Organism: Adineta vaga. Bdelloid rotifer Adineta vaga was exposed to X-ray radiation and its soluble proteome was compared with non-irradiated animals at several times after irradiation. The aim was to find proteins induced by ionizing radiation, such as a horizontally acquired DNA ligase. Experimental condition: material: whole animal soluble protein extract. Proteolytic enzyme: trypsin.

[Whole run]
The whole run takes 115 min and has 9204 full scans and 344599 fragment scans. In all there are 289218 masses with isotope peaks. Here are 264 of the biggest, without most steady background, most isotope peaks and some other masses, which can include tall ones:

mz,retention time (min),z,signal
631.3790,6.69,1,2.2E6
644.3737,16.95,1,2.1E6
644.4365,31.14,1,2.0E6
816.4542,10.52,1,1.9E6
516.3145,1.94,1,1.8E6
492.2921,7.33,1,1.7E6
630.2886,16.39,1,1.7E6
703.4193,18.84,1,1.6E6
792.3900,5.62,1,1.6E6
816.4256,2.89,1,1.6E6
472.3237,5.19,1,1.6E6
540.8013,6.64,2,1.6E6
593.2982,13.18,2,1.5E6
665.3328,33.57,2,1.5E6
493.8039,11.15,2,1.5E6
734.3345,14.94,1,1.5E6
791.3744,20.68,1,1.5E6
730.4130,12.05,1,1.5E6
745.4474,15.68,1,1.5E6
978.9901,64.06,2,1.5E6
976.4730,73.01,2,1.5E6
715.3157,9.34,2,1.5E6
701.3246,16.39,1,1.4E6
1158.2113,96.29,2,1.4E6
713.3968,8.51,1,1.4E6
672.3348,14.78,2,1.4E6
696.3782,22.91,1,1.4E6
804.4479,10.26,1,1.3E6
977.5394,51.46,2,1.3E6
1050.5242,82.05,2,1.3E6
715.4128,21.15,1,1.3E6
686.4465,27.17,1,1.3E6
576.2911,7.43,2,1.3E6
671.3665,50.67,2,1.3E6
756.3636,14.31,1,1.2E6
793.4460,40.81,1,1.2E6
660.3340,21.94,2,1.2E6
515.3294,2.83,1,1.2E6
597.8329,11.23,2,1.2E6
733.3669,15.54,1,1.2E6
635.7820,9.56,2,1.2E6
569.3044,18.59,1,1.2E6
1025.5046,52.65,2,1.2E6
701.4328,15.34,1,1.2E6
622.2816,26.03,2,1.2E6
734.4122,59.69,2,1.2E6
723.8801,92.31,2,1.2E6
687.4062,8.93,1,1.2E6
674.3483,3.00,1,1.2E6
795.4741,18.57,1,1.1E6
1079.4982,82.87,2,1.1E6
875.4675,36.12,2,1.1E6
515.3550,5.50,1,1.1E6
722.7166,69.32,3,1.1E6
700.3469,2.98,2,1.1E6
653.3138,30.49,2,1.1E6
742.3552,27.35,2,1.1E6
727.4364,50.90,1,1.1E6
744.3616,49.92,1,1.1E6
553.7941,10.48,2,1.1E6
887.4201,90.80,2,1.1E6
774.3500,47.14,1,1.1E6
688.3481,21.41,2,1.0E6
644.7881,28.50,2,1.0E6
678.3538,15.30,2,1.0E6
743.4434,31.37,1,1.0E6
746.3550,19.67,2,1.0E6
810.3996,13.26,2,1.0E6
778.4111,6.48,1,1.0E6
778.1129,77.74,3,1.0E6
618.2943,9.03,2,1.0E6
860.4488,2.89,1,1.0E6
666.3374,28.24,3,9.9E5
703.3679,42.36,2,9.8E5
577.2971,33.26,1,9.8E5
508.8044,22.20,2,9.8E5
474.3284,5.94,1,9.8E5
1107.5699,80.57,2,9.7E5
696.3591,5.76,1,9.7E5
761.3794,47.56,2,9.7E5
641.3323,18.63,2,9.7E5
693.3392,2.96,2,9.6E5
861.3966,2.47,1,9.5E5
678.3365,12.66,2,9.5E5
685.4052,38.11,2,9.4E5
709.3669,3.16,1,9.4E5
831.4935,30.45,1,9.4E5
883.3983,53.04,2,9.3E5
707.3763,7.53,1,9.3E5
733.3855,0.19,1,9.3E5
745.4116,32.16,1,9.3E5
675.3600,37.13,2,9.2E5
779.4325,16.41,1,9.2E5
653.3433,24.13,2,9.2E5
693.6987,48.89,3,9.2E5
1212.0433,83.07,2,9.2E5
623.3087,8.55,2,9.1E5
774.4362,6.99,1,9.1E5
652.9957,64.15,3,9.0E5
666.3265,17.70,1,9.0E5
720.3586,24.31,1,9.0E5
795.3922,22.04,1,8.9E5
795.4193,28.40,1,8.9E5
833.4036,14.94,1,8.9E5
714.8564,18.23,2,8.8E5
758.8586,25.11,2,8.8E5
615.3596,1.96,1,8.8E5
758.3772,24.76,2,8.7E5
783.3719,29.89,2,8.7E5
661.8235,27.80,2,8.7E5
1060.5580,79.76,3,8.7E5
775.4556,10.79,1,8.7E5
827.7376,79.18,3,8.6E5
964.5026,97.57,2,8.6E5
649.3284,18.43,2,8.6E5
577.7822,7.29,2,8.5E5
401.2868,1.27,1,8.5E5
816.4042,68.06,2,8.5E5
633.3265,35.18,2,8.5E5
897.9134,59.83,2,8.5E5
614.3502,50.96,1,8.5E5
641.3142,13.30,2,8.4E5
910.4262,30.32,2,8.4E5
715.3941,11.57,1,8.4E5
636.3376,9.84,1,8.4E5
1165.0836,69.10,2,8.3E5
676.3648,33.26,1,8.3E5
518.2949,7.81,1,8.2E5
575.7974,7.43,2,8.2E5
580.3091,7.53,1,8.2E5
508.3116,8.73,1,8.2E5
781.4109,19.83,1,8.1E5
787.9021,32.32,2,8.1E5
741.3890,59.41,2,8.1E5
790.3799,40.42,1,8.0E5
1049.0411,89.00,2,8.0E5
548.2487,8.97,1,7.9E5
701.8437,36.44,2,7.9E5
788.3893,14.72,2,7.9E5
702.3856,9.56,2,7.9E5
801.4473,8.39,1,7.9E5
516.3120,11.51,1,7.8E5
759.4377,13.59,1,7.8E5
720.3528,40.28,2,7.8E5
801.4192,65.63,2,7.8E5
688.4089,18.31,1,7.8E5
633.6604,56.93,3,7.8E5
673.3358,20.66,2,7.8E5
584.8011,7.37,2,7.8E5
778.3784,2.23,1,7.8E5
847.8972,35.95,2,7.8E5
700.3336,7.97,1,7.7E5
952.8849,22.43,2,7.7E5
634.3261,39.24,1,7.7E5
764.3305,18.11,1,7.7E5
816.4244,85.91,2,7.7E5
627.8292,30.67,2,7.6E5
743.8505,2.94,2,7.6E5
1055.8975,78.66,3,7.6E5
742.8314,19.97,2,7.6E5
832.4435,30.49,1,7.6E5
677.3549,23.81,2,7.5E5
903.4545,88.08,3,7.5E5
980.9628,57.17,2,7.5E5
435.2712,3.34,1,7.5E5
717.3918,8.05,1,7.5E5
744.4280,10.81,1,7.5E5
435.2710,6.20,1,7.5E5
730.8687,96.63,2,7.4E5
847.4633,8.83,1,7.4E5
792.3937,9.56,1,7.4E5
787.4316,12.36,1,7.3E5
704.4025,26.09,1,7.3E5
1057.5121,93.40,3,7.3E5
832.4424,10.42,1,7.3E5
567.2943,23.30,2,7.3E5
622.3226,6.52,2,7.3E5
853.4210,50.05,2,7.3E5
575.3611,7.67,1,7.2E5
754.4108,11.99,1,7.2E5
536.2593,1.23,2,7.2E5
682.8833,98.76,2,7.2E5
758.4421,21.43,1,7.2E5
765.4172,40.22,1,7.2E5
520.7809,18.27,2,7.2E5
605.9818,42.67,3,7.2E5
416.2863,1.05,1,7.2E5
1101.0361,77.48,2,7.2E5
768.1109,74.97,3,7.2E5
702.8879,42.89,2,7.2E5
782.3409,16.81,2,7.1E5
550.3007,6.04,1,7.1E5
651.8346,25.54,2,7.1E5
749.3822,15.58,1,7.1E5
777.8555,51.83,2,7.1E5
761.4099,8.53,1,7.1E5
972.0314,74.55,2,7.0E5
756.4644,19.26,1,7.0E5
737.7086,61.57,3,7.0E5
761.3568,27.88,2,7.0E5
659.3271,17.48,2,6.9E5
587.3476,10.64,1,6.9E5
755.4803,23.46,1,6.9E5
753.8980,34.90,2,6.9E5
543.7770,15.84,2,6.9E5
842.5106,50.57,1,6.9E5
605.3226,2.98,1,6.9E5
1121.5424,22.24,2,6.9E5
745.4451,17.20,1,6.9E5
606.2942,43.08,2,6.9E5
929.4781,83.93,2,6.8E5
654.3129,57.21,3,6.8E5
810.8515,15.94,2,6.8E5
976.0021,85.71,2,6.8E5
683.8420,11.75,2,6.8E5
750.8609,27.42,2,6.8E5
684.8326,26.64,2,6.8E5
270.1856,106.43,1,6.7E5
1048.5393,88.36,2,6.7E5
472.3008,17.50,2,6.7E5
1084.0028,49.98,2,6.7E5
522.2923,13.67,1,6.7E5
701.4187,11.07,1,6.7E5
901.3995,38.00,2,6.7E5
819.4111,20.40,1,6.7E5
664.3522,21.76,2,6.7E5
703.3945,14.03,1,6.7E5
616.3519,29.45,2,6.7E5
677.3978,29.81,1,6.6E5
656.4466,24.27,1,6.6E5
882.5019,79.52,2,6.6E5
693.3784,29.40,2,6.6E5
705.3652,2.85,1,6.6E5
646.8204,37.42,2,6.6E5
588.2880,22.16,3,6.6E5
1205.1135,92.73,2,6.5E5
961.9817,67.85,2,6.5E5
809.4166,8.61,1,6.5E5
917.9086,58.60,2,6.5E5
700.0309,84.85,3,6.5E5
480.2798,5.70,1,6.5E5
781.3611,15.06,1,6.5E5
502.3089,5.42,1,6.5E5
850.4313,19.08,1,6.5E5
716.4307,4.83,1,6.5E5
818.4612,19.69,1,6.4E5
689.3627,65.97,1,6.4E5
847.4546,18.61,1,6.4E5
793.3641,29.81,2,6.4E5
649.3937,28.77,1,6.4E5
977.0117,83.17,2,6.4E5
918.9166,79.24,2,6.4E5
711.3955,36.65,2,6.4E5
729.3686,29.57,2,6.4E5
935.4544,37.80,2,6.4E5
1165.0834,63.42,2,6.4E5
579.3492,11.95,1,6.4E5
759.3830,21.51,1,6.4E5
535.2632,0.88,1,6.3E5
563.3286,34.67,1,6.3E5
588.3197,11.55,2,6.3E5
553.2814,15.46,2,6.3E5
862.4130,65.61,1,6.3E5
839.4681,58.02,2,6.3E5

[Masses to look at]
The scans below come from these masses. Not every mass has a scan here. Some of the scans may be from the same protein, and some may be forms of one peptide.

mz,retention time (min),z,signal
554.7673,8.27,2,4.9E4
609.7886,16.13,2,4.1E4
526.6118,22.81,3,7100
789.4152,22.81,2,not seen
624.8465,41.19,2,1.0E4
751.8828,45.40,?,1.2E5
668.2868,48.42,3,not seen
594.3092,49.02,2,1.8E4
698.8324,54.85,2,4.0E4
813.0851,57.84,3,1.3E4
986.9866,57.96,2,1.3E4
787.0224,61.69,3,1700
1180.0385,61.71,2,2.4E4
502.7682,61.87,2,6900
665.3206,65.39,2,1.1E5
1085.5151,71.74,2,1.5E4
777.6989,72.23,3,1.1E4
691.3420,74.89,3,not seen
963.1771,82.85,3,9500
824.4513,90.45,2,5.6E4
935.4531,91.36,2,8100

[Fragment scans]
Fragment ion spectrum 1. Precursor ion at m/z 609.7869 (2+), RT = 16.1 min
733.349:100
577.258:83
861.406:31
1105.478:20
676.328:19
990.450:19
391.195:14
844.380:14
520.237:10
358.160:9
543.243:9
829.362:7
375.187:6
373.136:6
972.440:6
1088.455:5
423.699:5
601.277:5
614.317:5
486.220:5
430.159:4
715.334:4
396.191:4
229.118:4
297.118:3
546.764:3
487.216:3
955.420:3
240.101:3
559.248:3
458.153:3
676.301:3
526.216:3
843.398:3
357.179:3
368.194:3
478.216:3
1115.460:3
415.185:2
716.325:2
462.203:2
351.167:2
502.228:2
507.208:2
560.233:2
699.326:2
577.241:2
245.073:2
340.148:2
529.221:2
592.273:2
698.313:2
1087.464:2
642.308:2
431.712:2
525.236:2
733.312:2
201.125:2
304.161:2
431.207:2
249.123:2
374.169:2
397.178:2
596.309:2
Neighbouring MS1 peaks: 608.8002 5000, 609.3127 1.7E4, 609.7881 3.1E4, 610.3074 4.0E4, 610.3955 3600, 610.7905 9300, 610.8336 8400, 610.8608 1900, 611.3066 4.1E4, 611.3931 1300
Ion assignments: 201.125: a2 | 229.118: b2 | 304.161: y2 | 340.148: b3-18 | 358.160: b3 | 373.136: internal DEQ | 374.169: y3-17 | 391.195: y3 | 430.159: internal DEQG | 431.207: y8^2+ | 431.712: y8^2+ M+1 | 486.220: b4 | 487.216: y9-17^2+ | 502.228: y4-18 | 520.237: y4 | 525.236: b5-18 | 526.216: b5-17 | 543.243: b5 | 559.248: y5-18 | 560.233: y5-17 | 577.258: y5 | 601.277: prec-17^2+ | 614.317: a6 | 642.308: b6 | 676.328: y6 | 699.326: b7 | 715.334: y7-18 | 716.325: y7-17 | 733.349: y7 | 843.398: y8-18 | 844.380: y8-17 | 861.406: y8 | 972.440: y9-18 | 990.450: y9 | 1087.464: y10-18 | 1088.455: y10-17 | 1105.478: y10
Potential peptides:
1. LDEQGVGESER [very strong]

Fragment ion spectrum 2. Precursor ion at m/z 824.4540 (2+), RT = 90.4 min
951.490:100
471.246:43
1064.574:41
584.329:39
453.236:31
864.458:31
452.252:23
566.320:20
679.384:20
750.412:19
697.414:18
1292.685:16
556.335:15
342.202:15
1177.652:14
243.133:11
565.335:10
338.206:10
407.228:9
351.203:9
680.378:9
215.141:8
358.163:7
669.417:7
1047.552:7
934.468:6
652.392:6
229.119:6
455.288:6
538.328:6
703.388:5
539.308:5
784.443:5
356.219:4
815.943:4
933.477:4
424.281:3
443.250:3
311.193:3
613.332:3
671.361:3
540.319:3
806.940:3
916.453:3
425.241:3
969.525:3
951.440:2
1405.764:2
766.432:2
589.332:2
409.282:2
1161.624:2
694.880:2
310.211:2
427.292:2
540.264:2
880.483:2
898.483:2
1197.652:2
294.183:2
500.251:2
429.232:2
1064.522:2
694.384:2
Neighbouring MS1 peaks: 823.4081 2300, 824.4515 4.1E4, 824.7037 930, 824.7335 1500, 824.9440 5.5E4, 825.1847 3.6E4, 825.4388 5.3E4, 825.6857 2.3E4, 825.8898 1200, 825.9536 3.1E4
Ion assignments: none
Potential peptides: no confident match

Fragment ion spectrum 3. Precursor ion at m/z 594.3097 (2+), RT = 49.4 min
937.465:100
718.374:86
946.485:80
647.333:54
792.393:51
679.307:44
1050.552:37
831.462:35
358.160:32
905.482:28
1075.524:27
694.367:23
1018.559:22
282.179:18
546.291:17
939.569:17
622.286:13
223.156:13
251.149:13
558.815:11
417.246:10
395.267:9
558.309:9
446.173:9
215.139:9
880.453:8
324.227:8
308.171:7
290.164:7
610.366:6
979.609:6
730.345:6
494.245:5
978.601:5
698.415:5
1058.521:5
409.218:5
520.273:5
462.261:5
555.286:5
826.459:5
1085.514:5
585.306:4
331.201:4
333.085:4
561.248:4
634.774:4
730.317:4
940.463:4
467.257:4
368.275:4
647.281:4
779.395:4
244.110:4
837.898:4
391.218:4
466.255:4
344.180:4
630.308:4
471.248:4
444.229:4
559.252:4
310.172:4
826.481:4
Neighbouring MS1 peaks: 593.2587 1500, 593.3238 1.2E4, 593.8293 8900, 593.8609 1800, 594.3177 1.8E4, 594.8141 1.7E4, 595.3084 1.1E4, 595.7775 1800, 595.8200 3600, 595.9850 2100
Ion assignments: 223.156: a2 | 251.149: b2 | 290.164: b3-18 | 308.171: b3 | 409.218: y3 | 466.255: a4 | 494.245: b4 | 585.306: prec-18^2+ | 694.367: y5 | 779.395: b6 | 880.453: y6 | 937.465: y7 | 1050.552: y8
Potential peptides:
1. HIGWVWYAR [very strong]
Likely interfering peptide: LEDLATELER/2 at m/z 594.81, with 358.160: b3 | 417.246: y3 | 471.248: b4 | 546.291: y4 | 647.333: y5 | 718.374: y6 | 946.485: y8 | 1075.524: y9

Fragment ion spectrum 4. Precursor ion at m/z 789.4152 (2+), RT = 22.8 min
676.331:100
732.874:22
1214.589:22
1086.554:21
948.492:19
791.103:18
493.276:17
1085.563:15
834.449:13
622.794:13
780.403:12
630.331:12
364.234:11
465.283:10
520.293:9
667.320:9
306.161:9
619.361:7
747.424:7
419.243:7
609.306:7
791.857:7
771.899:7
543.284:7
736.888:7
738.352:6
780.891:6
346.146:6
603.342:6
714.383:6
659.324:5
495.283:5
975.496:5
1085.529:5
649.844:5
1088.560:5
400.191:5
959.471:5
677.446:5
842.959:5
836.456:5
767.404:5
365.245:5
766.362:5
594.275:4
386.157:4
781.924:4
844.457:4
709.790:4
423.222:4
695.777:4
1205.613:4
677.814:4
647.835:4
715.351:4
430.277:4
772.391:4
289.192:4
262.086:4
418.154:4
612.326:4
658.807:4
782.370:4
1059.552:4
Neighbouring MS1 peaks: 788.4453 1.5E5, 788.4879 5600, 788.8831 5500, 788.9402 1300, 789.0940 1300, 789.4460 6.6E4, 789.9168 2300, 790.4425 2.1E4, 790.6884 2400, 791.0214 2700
Ion assignments: none
Potential peptides: not identified

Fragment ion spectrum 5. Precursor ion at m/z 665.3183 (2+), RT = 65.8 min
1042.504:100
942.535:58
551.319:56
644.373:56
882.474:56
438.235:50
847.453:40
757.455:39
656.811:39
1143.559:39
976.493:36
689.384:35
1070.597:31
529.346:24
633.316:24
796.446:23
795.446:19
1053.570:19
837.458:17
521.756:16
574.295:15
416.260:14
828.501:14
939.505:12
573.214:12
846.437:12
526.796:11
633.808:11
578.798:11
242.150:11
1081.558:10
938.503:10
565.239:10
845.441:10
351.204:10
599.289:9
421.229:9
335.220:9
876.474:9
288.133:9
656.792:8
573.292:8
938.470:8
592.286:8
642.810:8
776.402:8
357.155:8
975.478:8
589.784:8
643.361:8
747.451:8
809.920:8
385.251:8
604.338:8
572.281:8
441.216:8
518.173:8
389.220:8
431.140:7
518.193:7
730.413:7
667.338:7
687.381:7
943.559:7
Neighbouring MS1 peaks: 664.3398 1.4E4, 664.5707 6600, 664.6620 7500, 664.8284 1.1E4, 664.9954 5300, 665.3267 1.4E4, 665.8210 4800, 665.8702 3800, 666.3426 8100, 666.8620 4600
Ion assignments: none
Potential peptides: no confident match

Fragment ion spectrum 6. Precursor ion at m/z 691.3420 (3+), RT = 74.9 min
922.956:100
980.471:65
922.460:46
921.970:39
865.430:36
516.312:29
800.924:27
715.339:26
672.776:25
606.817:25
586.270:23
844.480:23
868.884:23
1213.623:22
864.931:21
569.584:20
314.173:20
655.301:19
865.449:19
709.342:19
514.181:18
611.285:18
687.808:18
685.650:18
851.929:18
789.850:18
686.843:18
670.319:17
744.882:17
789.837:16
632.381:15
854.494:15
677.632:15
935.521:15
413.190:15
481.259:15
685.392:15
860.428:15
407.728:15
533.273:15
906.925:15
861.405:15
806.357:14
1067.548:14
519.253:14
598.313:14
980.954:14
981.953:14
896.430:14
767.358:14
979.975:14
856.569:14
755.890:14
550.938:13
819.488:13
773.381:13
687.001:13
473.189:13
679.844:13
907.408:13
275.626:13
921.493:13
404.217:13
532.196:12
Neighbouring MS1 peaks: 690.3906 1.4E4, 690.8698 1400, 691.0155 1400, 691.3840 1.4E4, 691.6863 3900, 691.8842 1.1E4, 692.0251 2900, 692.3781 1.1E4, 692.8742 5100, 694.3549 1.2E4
Ion assignments: 473.189: b4 | 516.312: y4 | 586.270: b5 | 672.776: b11^2+ | 679.844: y11^2+ | 861.405: b7 | 864.931: y14^2+ | 865.430: y14^2+ M+1 | 922.460: y15^2+ | 922.956: y15^2+ M+1 | 979.975: y16^2+
Potential peptides:
1. IDDELQFHGC[Carbamidomethyl]ELVILDR [very strong]

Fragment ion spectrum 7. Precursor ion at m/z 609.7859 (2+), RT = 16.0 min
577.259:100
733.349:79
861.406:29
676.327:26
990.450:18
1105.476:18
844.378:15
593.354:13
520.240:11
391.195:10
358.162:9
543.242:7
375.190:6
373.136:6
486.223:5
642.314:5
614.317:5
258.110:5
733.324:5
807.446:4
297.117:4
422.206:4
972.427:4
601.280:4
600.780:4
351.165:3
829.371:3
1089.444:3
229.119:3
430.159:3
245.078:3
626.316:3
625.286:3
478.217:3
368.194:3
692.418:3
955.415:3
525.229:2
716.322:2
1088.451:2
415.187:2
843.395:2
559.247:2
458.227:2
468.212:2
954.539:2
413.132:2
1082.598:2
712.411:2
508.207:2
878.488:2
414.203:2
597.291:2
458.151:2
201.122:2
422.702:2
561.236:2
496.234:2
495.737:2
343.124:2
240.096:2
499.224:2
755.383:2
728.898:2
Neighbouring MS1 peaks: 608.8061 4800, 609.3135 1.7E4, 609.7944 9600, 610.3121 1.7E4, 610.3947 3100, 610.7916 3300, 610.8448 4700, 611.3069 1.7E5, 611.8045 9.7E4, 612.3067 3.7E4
The same precursor as scan 1 and at about the same time. Shared peaks include that scan's y3, y4, y5, y6, y7, y8, y9 and y10.
Ion assignments: 201.122: a2 | 229.119: b2 | 240.096: internal EQ-18 | 245.078: internal DE | 258.110: internal EQ | 358.162: b3 | 373.136: internal DEQ | 391.195: y3 | 422.206: y8-18^2+ | 430.159: internal DEQG | 458.227: a4 | 468.212: b4-18 | 486.223: b4 | 520.240: y4 | 525.229: b5-18 | 543.242: b5 | 559.247: y5-18 | 577.259: y5 | 600.780: prec-18^2+ | 601.280: prec-18^2+ M+1 | 614.317: a6 | 625.286: b6-17 | 642.314: b6 | 676.327: y6 | 716.322: y7-17 | 733.349: y7 | 843.395: y8-18 | 844.378: y8-17 | 861.406: y8 | 990.450: y9 | 1088.451: y10-17 | 1105.476: y10
Potential peptides:
1. LDEQGVGESER [very strong]

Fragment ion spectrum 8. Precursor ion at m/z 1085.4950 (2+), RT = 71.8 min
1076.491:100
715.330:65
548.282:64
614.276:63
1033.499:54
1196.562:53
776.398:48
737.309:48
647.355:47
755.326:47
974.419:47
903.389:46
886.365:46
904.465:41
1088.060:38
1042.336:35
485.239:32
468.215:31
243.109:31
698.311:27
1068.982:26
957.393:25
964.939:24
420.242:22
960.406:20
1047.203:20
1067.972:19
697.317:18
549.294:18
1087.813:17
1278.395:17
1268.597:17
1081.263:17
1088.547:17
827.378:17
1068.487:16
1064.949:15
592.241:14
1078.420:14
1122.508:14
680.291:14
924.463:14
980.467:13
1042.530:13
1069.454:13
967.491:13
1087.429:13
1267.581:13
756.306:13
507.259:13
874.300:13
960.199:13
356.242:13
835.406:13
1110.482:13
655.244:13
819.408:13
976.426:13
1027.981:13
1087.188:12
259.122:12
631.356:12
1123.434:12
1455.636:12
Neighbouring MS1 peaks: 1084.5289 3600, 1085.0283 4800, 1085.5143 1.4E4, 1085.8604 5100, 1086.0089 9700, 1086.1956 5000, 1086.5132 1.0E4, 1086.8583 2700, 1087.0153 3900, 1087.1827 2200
Ion assignments: 243.109: b2 | 468.215: b4-17 | 485.239: b4 | 548.282: y4 | 614.276: b5 | 647.355: y5 | 697.317: b6-18 | 698.311: b6-17 | 715.330: b6 | 755.326: b7-17 | 776.398: y6 | 886.365: b8-17 | 903.389: b8 | 904.465: y7 | 957.393: b9-17 | 974.419: b9 | 1033.499: y8 | 1076.491: prec-18^2+ | 1196.562: y9 | 1267.581: y10 | 1455.636: y12
Potential peptides:
1. QNLEETGMAYEQEVEMIR [very strong]

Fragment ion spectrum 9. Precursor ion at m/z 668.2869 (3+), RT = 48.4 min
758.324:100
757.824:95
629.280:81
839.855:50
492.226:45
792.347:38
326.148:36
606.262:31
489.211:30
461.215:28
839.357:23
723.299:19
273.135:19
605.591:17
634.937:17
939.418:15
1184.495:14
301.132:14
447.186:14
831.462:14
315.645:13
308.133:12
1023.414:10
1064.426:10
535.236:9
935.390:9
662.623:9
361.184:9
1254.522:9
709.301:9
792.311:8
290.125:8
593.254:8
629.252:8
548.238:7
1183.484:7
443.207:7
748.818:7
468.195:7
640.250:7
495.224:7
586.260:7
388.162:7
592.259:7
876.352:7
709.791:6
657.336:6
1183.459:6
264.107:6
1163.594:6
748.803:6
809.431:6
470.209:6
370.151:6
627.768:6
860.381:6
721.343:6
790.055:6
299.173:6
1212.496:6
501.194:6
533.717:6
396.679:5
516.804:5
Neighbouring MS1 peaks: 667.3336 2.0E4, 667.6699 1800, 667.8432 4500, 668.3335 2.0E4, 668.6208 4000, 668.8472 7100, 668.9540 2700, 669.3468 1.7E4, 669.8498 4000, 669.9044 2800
Ion assignments: 273.135: internal HY-28 | 301.132: internal HY | 308.133: b3-18 | 326.148: b3 | 361.184: y3 | 388.162: y6-17^2+ | 396.679: y6^2+ | 447.186: internal PYAD | 461.215: a4 | 468.195: b8^2+ | 470.209: y7^2+ | 489.211: b4 | 492.226: y4 | 495.224: internal YPYA | 586.260: b5 | 605.591: y14^3+ | 606.262: b10^2+ | 627.768: y10^2+ | 629.280: y5 | 709.301: y11^2+ | 723.299: internal PYADEF | 748.818: y12-18^2+ | 757.824: y12^2+ | 758.324: y12^2+ M+1 | 792.347: y6 | 839.357: y13^2+ | 935.390: b8 | 939.418: y7 | 1064.426: b9 | 1183.484: y9 | 1254.522: y10
Potential peptides:
1. TSHYPYADEFYHMADR [very strong]

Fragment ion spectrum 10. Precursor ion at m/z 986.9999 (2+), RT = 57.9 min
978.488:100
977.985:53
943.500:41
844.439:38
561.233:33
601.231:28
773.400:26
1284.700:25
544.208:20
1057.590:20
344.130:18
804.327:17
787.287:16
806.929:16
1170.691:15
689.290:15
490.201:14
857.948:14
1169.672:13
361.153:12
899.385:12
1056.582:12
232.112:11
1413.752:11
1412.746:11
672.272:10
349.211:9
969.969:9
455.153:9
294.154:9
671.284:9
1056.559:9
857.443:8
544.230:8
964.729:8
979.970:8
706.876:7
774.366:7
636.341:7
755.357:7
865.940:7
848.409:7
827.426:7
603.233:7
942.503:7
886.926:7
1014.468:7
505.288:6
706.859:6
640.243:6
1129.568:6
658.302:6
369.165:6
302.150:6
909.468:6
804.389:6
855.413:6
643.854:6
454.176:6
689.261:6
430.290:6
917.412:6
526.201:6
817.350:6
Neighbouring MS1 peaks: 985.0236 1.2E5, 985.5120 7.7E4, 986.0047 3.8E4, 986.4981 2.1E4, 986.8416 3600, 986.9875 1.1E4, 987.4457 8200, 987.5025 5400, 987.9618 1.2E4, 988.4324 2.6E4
Ion assignments: 232.112: a2 | 344.130: b3-17 | 349.211: y3 | 361.153: b3 | 490.201: b4 | 505.288: y5 | 544.208: b5-17 | 561.233: b5 | 601.231: b6-17 | 636.341: y6 | 671.284: b7-18 | 672.272: b7-17 | 689.290: b7 | 706.876: y14^2+ | 773.400: y7 | 787.287: b8-17 | 804.327: b8 | 804.389: b16-17^2+ | 806.929: y16^2+ | 844.439: y8 | 857.443: y17^2+ | 857.948: y17^2+ M+1 | 899.385: b9-18 | 917.412: b9 | 943.500: y9 | 977.985: prec-18^2+ | 978.488: prec-17^2+ | 1056.582: y10 | 1129.568: b11 | 1169.672: y11 | 1284.700: y12 | 1412.746: y14 | 1413.752: y14 M+1
Potential peptides:
1. QMTEAGADIIVAHMGVTTK [very strong]

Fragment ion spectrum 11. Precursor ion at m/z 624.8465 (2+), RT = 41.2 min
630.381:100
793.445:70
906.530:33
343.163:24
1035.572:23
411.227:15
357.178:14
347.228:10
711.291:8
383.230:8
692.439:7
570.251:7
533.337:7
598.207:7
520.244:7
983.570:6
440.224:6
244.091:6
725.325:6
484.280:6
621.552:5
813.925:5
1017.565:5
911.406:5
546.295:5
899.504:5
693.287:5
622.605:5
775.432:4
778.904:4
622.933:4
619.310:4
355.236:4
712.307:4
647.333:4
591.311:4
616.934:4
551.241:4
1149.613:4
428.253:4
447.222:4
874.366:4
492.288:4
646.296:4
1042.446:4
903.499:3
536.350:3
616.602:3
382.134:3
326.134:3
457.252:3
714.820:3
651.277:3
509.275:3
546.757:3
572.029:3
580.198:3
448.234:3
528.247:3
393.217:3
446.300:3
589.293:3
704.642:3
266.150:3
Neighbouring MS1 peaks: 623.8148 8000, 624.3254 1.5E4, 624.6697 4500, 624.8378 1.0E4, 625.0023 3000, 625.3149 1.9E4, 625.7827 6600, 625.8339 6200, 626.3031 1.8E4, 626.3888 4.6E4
Ion assignments: 244.091: internal NE | 326.134: b3-17 | 343.163: b3 | 347.228: y3 | 357.178: internal NEL | 383.230: internal PSVV | 446.300: y4 | 447.222: internal YPSV | 484.280: internal PSVVT | 520.244: internal NELY | 533.337: y5 | 591.311: a5 | 619.310: b5 | 630.381: y6 | 775.432: y7-18 | 793.445: y7 | 906.530: y8 | 1017.565: y9-18 | 1035.572: y9 | 1149.613: y10
Potential peptides:
1. VNELYPSVVTK [very strong]

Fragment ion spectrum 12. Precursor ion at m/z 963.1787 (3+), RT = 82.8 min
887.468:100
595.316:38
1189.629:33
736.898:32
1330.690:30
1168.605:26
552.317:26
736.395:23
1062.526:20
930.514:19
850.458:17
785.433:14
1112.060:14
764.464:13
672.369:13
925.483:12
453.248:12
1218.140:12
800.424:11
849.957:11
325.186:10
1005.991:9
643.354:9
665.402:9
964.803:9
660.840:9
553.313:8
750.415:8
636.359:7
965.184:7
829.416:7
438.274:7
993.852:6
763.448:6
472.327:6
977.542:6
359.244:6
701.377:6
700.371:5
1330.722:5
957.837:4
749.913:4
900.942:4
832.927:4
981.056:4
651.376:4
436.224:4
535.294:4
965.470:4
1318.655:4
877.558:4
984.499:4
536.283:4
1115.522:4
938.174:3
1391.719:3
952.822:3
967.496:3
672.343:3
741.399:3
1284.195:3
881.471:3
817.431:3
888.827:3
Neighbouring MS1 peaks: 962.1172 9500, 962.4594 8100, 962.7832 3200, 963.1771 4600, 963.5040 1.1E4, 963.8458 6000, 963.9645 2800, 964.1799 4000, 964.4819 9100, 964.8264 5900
Ion assignments: 325.186: b3 | 359.244: y3 | 436.224: b4-17 | 438.274: internal PQVI | 453.248: b4 | 472.327: y4 | 535.294: b5-17 | 552.317: b5 | 595.316: y10^2+ | 665.402: b6 | 741.399: b14-17^2+ | 749.913: b14^2+ | 763.448: y6 | 764.464: b7 | 785.433: b15^2+ | 800.424: y14^2+ | 849.957: b16^2+ | 850.458: b16^2+ M+1 | 877.558: b8 | 887.468: y24^3+ | 925.483: y25^3+ | 977.542: y8 | 1005.991: y18^2+ | 1062.526: y19^2+ | 1112.060: y20^2+ | 1168.605: y21^2+ | 1189.629: y10 | 1218.140: y22^2+ | 1318.655: y11 | 1330.690: y24^2+
Potential peptides:
1. INPQVIVLC[Carbamidomethyl]HGGPIAEPDDVQYILAR [weak]
2. INPQVIVLC[Carbamidomethyl]HGGPLAEPDDVQYILAR [weak]

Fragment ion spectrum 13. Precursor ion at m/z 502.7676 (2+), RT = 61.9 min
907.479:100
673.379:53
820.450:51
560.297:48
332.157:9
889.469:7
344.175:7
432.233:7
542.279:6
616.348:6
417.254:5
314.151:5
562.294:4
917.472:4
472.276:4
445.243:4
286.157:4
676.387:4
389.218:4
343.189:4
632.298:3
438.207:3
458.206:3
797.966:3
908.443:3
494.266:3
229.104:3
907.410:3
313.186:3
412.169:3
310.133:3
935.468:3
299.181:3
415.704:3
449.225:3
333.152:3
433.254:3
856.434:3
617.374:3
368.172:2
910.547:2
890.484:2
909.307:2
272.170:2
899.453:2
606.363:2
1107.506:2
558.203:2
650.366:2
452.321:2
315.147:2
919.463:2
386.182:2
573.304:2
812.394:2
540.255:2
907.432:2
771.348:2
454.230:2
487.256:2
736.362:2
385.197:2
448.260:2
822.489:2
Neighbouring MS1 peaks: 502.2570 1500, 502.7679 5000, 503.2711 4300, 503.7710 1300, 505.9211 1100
Ion assignments: 313.186: internal IQA | 314.151: b3-18 | 332.157: b3 | 343.189: y2-18 | 344.175: y2-17 | 386.182: internal QAW | 389.218: internal FIQ | 432.233: y3 | 445.243: b4 | 494.266: prec-17^2+ | 560.297: y4 | 573.304: b5 | 673.379: y5 | 812.394: b7-18 | 820.450: y6 | 889.469: y7-18 | 907.479: y7
Potential peptides:
1. PSFIQAWR [very strong]

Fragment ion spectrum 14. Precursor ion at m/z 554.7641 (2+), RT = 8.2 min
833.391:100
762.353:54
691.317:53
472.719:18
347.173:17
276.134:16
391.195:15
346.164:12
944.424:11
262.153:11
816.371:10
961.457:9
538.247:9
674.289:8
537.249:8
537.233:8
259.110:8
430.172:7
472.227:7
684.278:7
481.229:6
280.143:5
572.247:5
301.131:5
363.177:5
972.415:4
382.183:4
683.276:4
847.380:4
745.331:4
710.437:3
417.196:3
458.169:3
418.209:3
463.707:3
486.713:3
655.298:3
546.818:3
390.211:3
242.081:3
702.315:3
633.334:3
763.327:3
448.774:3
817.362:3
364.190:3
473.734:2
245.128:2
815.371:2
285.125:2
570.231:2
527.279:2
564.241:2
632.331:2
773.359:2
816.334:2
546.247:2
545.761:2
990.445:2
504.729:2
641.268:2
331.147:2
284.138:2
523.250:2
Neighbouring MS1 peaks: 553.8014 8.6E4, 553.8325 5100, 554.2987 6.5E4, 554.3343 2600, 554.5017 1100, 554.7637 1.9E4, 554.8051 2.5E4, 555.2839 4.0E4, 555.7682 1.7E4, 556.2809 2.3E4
Ion assignments: 245.128: y2-17 | 259.110: b2-17 | 262.153: y2 | 276.134: b2 | 280.143: internal AAH | 301.131: internal HY | 346.164: y5^2+ | 347.173: b3 | 391.195: y3 | 417.196: y7^2+ | 418.209: b4 | 430.172: internal HYE | 472.227: y8-18^2+ | 472.719: y8-17^2+ | 481.229: y8^2+ | 537.233: y4-17 | 538.247: b5-17 | 545.761: prec-18^2+ | 546.247: prec-17^2+ | 674.289: y5-17 | 691.317: y5 | 745.331: y6-17 | 762.353: y6 | 815.371: y7-18 | 816.371: y7-17 | 833.391: y7 | 847.380: b7 | 944.424: y8-17 | 961.457: y8
Potential peptides:
1. FQAAHYESR [strong]

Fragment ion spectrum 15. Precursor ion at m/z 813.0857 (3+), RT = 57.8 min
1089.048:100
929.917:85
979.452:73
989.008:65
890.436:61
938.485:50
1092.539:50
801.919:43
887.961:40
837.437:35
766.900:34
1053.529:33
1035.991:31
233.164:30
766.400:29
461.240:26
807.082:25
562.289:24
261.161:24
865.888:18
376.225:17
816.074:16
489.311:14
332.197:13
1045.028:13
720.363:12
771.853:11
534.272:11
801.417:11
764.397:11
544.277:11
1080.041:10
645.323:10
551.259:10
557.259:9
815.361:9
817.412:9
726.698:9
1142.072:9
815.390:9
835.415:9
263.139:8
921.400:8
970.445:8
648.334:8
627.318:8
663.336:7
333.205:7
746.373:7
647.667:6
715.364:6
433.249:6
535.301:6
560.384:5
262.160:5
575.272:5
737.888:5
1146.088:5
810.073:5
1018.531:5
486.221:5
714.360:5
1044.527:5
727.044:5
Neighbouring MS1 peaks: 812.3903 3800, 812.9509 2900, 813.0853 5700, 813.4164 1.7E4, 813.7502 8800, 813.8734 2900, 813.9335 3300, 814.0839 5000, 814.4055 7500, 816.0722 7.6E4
Ion assignments: none
Potential peptides: no reliable match

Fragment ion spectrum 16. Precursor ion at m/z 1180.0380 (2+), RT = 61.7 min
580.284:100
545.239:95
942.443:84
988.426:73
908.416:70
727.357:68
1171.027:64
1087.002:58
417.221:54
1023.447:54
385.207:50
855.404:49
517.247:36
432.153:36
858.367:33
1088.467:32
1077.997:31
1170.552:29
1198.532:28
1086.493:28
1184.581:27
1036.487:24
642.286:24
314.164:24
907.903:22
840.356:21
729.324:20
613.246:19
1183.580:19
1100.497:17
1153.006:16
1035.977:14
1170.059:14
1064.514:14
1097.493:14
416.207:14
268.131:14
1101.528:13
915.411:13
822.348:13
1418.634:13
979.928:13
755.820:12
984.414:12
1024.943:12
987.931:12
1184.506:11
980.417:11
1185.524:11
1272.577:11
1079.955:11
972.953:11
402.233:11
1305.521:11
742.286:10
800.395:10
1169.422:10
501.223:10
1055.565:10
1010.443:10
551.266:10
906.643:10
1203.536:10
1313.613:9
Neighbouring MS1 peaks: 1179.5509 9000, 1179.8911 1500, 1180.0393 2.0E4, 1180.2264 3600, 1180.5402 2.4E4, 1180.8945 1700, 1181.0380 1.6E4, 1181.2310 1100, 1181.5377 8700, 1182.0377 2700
Ion assignments: 385.207: b4 | 417.221: y3 | 517.247: a5 | 545.239: b5 | 580.284: y4 | 642.286: b6 | 727.357: y5 | 729.324: b7 | 840.356: b8-18 | 855.404: y6 | 858.367: b8 | 907.903: y15^2+ | 942.443: y7 | 987.931: y16^2+ | 1023.447: y17^2+ | 1171.027: prec-18^2+ | 1184.581: y9 | 1313.613: y10
Potential peptides:
1. AIEAC[Carbamidomethyl]PSESTEELSQFYQNR [very strong]

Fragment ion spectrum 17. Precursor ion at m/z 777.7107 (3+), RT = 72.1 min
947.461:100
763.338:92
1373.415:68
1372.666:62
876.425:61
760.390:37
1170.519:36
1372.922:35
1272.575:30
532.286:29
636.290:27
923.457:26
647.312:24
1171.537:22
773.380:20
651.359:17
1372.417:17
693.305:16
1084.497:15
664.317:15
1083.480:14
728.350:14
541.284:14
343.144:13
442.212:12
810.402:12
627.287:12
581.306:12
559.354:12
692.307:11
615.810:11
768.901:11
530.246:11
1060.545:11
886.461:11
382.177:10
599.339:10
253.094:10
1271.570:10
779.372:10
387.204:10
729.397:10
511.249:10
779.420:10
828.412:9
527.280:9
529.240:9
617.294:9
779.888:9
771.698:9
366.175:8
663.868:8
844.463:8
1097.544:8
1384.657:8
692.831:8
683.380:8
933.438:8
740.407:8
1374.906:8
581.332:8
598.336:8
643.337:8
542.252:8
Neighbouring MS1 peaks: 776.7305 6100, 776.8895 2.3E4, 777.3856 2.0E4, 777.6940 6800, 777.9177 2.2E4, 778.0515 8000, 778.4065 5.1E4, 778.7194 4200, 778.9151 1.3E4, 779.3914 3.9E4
Ion assignments: 253.094: b2 | 366.175: b3 | 382.177: b6^2+ | 529.240: b4 | 532.286: y4 | 542.252: y8^2+ | 581.306: b10^2+ | 615.810: b11-18^2+ | 627.287: y10-18^2+ | 636.290: y10^2+ | 647.312: y5 | 692.307: b5 | 692.831: y11^2+ | 728.350: y12^2+ | 760.390: y6 | 763.338: b6 | 771.698: prec-18^3+ | 876.425: b7 | 923.457: y7 | 947.461: b8 | 1060.545: b9 | 1083.480: y8 | 1084.497: b18-17^2+ | 1097.544: y18^2+ | 1170.519: y9 | 1271.570: y10 | 1384.657: y11
Potential peptides:
1. HDIYYALALTSC[Carbamidomethyl]YLDNDRK [very strong]

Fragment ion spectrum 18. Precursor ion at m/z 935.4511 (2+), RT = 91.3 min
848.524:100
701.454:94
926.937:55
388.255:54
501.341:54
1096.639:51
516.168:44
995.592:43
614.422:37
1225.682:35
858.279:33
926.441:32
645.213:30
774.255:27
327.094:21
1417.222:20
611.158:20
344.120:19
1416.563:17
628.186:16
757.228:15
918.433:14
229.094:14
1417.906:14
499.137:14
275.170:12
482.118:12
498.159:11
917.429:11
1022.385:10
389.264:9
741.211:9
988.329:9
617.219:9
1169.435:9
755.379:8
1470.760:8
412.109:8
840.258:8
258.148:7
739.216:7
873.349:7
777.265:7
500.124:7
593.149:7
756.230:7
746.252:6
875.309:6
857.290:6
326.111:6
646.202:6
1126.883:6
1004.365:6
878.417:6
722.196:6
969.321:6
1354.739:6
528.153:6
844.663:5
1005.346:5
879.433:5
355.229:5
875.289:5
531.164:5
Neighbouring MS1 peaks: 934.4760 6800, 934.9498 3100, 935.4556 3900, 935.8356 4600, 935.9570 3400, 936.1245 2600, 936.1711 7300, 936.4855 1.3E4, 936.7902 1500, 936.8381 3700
Ion assignments: 229.094: b2 | 258.148: y2-17 | 275.170: y2 | 326.111: b3-18 | 327.094: b3-17 | 344.120: b3 | 388.255: y3 | 501.341: y4 | 614.422: y5 | 701.454: y6 | 755.379: y13-17^2+ | 848.524: y7 | 857.290: b8-18 | 858.279: b8-17 | 875.309: b8 | 878.417: y15^2+ | 926.441: prec-18^2+ | 926.937: prec-17^2+ | 995.592: y8 | 1004.365: b9-18 | 1005.346: b9-17 | 1022.385: b9 | 1169.435: b10
Potential peptides:
1. NNDGQ[Deamidated]EESFFSLLLQK [strong]

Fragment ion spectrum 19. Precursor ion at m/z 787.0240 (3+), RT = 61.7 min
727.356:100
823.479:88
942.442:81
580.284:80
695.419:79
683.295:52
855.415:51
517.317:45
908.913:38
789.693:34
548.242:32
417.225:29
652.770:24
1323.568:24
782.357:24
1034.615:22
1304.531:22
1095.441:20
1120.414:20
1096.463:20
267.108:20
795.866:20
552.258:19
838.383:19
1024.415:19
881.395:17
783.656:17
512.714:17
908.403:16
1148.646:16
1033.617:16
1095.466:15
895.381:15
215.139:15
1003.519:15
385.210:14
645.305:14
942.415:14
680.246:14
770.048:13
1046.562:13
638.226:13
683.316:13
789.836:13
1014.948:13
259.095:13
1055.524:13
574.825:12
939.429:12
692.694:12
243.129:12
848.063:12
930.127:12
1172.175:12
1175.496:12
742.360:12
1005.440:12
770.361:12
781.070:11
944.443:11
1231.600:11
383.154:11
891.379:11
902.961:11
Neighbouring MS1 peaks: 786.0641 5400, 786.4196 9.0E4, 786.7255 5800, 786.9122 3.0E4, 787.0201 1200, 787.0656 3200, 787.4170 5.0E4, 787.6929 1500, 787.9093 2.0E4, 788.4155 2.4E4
The same neutral mass as scan 16, in a different charge state and at about the same time. Recurring here: scan 16's b4, y3, y4, y5, y6 and y7.
Ion assignments: 385.210: b4 | 417.225: y3 | 580.284: y4 | 727.356: y5 | 838.383: y6-17 | 855.415: y6 | 942.442: y7 | 1014.948: y17-17^2+ | 1055.524: y8 | 1175.496: b11 | 1304.531: b12
Potential peptides:
1. AIEAC[Carbamidomethyl]PSESTEELSQFYQNR [strong]

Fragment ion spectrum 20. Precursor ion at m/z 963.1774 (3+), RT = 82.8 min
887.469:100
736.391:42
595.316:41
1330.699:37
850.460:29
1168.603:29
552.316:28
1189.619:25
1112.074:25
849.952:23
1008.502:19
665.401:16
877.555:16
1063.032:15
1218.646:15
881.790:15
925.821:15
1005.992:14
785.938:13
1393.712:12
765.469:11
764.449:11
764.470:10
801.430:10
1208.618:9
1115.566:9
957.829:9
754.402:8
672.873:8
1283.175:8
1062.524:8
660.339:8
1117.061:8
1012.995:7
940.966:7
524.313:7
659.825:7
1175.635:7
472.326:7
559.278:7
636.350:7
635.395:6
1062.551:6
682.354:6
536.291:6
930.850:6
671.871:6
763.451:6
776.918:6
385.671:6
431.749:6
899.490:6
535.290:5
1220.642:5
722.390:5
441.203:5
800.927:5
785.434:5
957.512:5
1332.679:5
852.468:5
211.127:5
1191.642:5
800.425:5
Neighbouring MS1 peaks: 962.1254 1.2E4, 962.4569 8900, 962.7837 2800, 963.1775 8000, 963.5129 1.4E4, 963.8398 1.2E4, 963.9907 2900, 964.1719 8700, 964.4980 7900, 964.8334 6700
Ion assignments: 472.326: y4 | 535.290: b5-17 | 552.316: b5 | 595.316: y10^2+ | 635.395: y5 | 665.401: b6 | 763.451: y6 | 764.470: b7 | 776.918: b15-17^2+ | 785.434: b15^2+ | 800.425: y14^2+ | 800.927: y14^2+ M+1 | 801.430: y14^2+ M+2 | 849.952: b16^2+ | 850.460: b16^2+ M+1 | 877.555: b8 | 887.469: y24^3+ | 957.512: prec-17^3+ | 1005.992: y18^2+ | 1062.524: y19^2+ | 1063.032: b20^2+ | 1112.074: y20^2+ | 1168.603: y21^2+ | 1189.619: y10 | 1208.618: b22^2+ | 1330.699: y24^2+
Potential peptides:
1. INPQVIVLC[Carbamidomethyl]HGGPIAEPDDVQYILAR [weak]
2. INPQVIVLC[Carbamidomethyl]HGGPLAEPDDVQYILAR [weak]

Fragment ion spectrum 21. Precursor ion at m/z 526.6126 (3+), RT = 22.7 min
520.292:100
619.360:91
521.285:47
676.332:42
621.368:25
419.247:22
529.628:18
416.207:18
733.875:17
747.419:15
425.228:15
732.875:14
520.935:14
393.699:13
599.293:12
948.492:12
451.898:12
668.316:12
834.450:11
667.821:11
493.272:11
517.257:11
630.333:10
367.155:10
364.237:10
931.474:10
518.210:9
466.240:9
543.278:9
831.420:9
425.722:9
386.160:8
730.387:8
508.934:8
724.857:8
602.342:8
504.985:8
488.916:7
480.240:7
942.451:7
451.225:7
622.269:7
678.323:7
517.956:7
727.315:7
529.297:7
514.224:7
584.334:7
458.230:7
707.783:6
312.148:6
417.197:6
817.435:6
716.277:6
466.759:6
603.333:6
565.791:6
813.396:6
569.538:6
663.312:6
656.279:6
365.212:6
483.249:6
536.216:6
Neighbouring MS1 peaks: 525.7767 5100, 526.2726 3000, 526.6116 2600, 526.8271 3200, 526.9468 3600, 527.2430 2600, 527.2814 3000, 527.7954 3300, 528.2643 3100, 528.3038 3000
Ion assignments: 364.237: b3 | 365.212: y6-18^2+ | 416.207: b7^2+ | 419.247: y3 | 451.225: y11^3+ | 466.759: y8^2+ | 480.240: b8^2+ | 488.916: y12^3+ | 493.272: b4 | 520.292: y4 | 520.935: prec-17^3+ | 543.278: y9^2+ | 599.293: y10-17^2+ | 602.342: y5-17 | 619.360: y5 | 667.821: y11-17^2+ | 676.332: y11^2+ | 730.387: y6-17 | 732.875: y12^2+ | 747.419: y6 | 813.396: b7-18 | 831.420: b7 | 942.451: b8-17
Potential peptides:
1. LLHEH[Oxidation]NAQVTLMR [strong]

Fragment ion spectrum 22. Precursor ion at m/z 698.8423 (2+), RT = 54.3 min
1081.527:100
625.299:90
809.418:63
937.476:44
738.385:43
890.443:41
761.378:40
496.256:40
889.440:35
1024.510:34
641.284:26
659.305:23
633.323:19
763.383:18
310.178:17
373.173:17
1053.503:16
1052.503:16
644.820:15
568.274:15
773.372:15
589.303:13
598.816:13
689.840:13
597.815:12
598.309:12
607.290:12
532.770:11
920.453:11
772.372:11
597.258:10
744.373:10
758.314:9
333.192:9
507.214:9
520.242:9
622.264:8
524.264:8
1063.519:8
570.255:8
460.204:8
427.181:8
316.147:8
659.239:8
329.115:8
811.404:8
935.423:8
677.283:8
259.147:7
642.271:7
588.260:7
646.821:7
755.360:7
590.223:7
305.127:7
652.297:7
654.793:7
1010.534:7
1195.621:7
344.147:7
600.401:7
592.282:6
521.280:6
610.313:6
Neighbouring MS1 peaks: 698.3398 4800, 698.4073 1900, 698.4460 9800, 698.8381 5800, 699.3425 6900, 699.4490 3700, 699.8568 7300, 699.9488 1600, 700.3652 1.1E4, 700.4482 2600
Ion assignments: 310.178: y2 | 373.173: internal IGSD | 496.256: y3 | 570.255: b6-18 | 588.260: b6 | 592.282: internal IEWY | 607.290: y4-18 | 625.299: y4 | 641.284: b7-18 | 642.271: b7-17 | 659.305: b7 | 689.840: prec-18^2+ | 738.385: y5 | 755.360: b8-17 | 772.372: b8 | 809.418: y6
Potential peptides:
1. TNIGSDAIEWYK [strong]

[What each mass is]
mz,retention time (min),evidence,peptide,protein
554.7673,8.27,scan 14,FQAAHYESR,Beta-glucuronidase (A0A813WSL4)
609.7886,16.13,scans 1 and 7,LDEQGVGESER,Beta-glucuronidase (A0A813WSL4)
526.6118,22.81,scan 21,LLHEH[Oxidation]NAQVTLMR,a variant or close relative of Tm-1 protein (A0A813ZMR1)
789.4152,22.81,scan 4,no label,-
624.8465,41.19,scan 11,VNELYPSVVTK,Phosphoribosylglycinamide formyltransferase 1 (A0A814LCH1)
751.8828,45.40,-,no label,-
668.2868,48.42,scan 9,TSHYPYADEFYHMADR,Beta-glucuronidase (A0A813WSL4)
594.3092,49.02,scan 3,HIGWVWYAR,Beta-glucuronidase (A0A813WSL4)
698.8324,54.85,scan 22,TNIGSDAIEWYK,a variant or close relative of Phosphoribosylglycinamide formyltransferase 1 (A0A814LCH1)
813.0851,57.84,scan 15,no label,-
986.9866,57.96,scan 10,QMTEAGADIIVAHMGVTTK,Tm-1 protein (A0A813ZMR1)
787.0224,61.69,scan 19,AIEAC[Carbamidomethyl]PSESTEELSQFYQNR,Mitochondrial import receptor subunit TOM70 (A0A813XSZ2)
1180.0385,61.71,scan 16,AIEAC[Carbamidomethyl]PSESTEELSQFYQNR,Mitochondrial import receptor subunit TOM70 (A0A813XSZ2)
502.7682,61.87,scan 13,PSFIQAWR,Phosphoribosylglycinamide formyltransferase 1 (A0A814LCH1)
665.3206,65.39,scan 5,no label,-
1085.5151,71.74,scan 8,QNLEETGMAYEQEVEMIR,Tm-1 protein (A0A813ZMR1)
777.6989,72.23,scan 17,HDIYYALALTSC[Carbamidomethyl]YLDNDRK,Mitochondrial import receptor subunit TOM70 (A0A813XSZ2)
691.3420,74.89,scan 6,IDDELQFHGC[Carbamidomethyl]ELVILDR,Phosphoribosylglycinamide formyltransferase 1 (A0A814LCH1)
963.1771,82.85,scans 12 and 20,INPQVIVLC[Carbamidomethyl]HGGPIAEPDDVQYILAR (I or L uncertain),Tm-1 protein (A0A813ZMR1)
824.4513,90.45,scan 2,no label,-
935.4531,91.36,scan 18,NNDGQ[Deamidated]EESFFSLLLQK,a variant or close relative of Phosphoribosylglycinamide formyltransferase 1 (A0A814LCH1)

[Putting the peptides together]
- Scans 1, 3, 7, 9 and 14: 4 peptides of Beta-glucuronidase (XAT740_LOCUS5937, A0A813WSL4, Adineta ricciae). These scans cover residues 41-51, 83-91, 107-115 and 378-393 of its 643 residues.
- Scans 6, 11, 13, 18 and 22: 5 peptides of Phosphoribosylglycinamide formyltransferase 1 (EDS130_LOCUS5271, A0A814LCH1, Adineta ricciae) or of its close relatives.
- Scans 8, 10, 12, 20 and 21: 4 peptides of Tm-1 protein (EDS130_LOCUS9368, A0A813ZMR1, Adineta ricciae) or of its close relatives.
- Scans 16, 17 and 19: 2 peptides of Mitochondrial import receptor subunit TOM70 (JYZ213_LOCUS9216, A0A813XSZ2, Adineta steineri). These scans cover residues 129-148 and 451-469 of its 602 residues.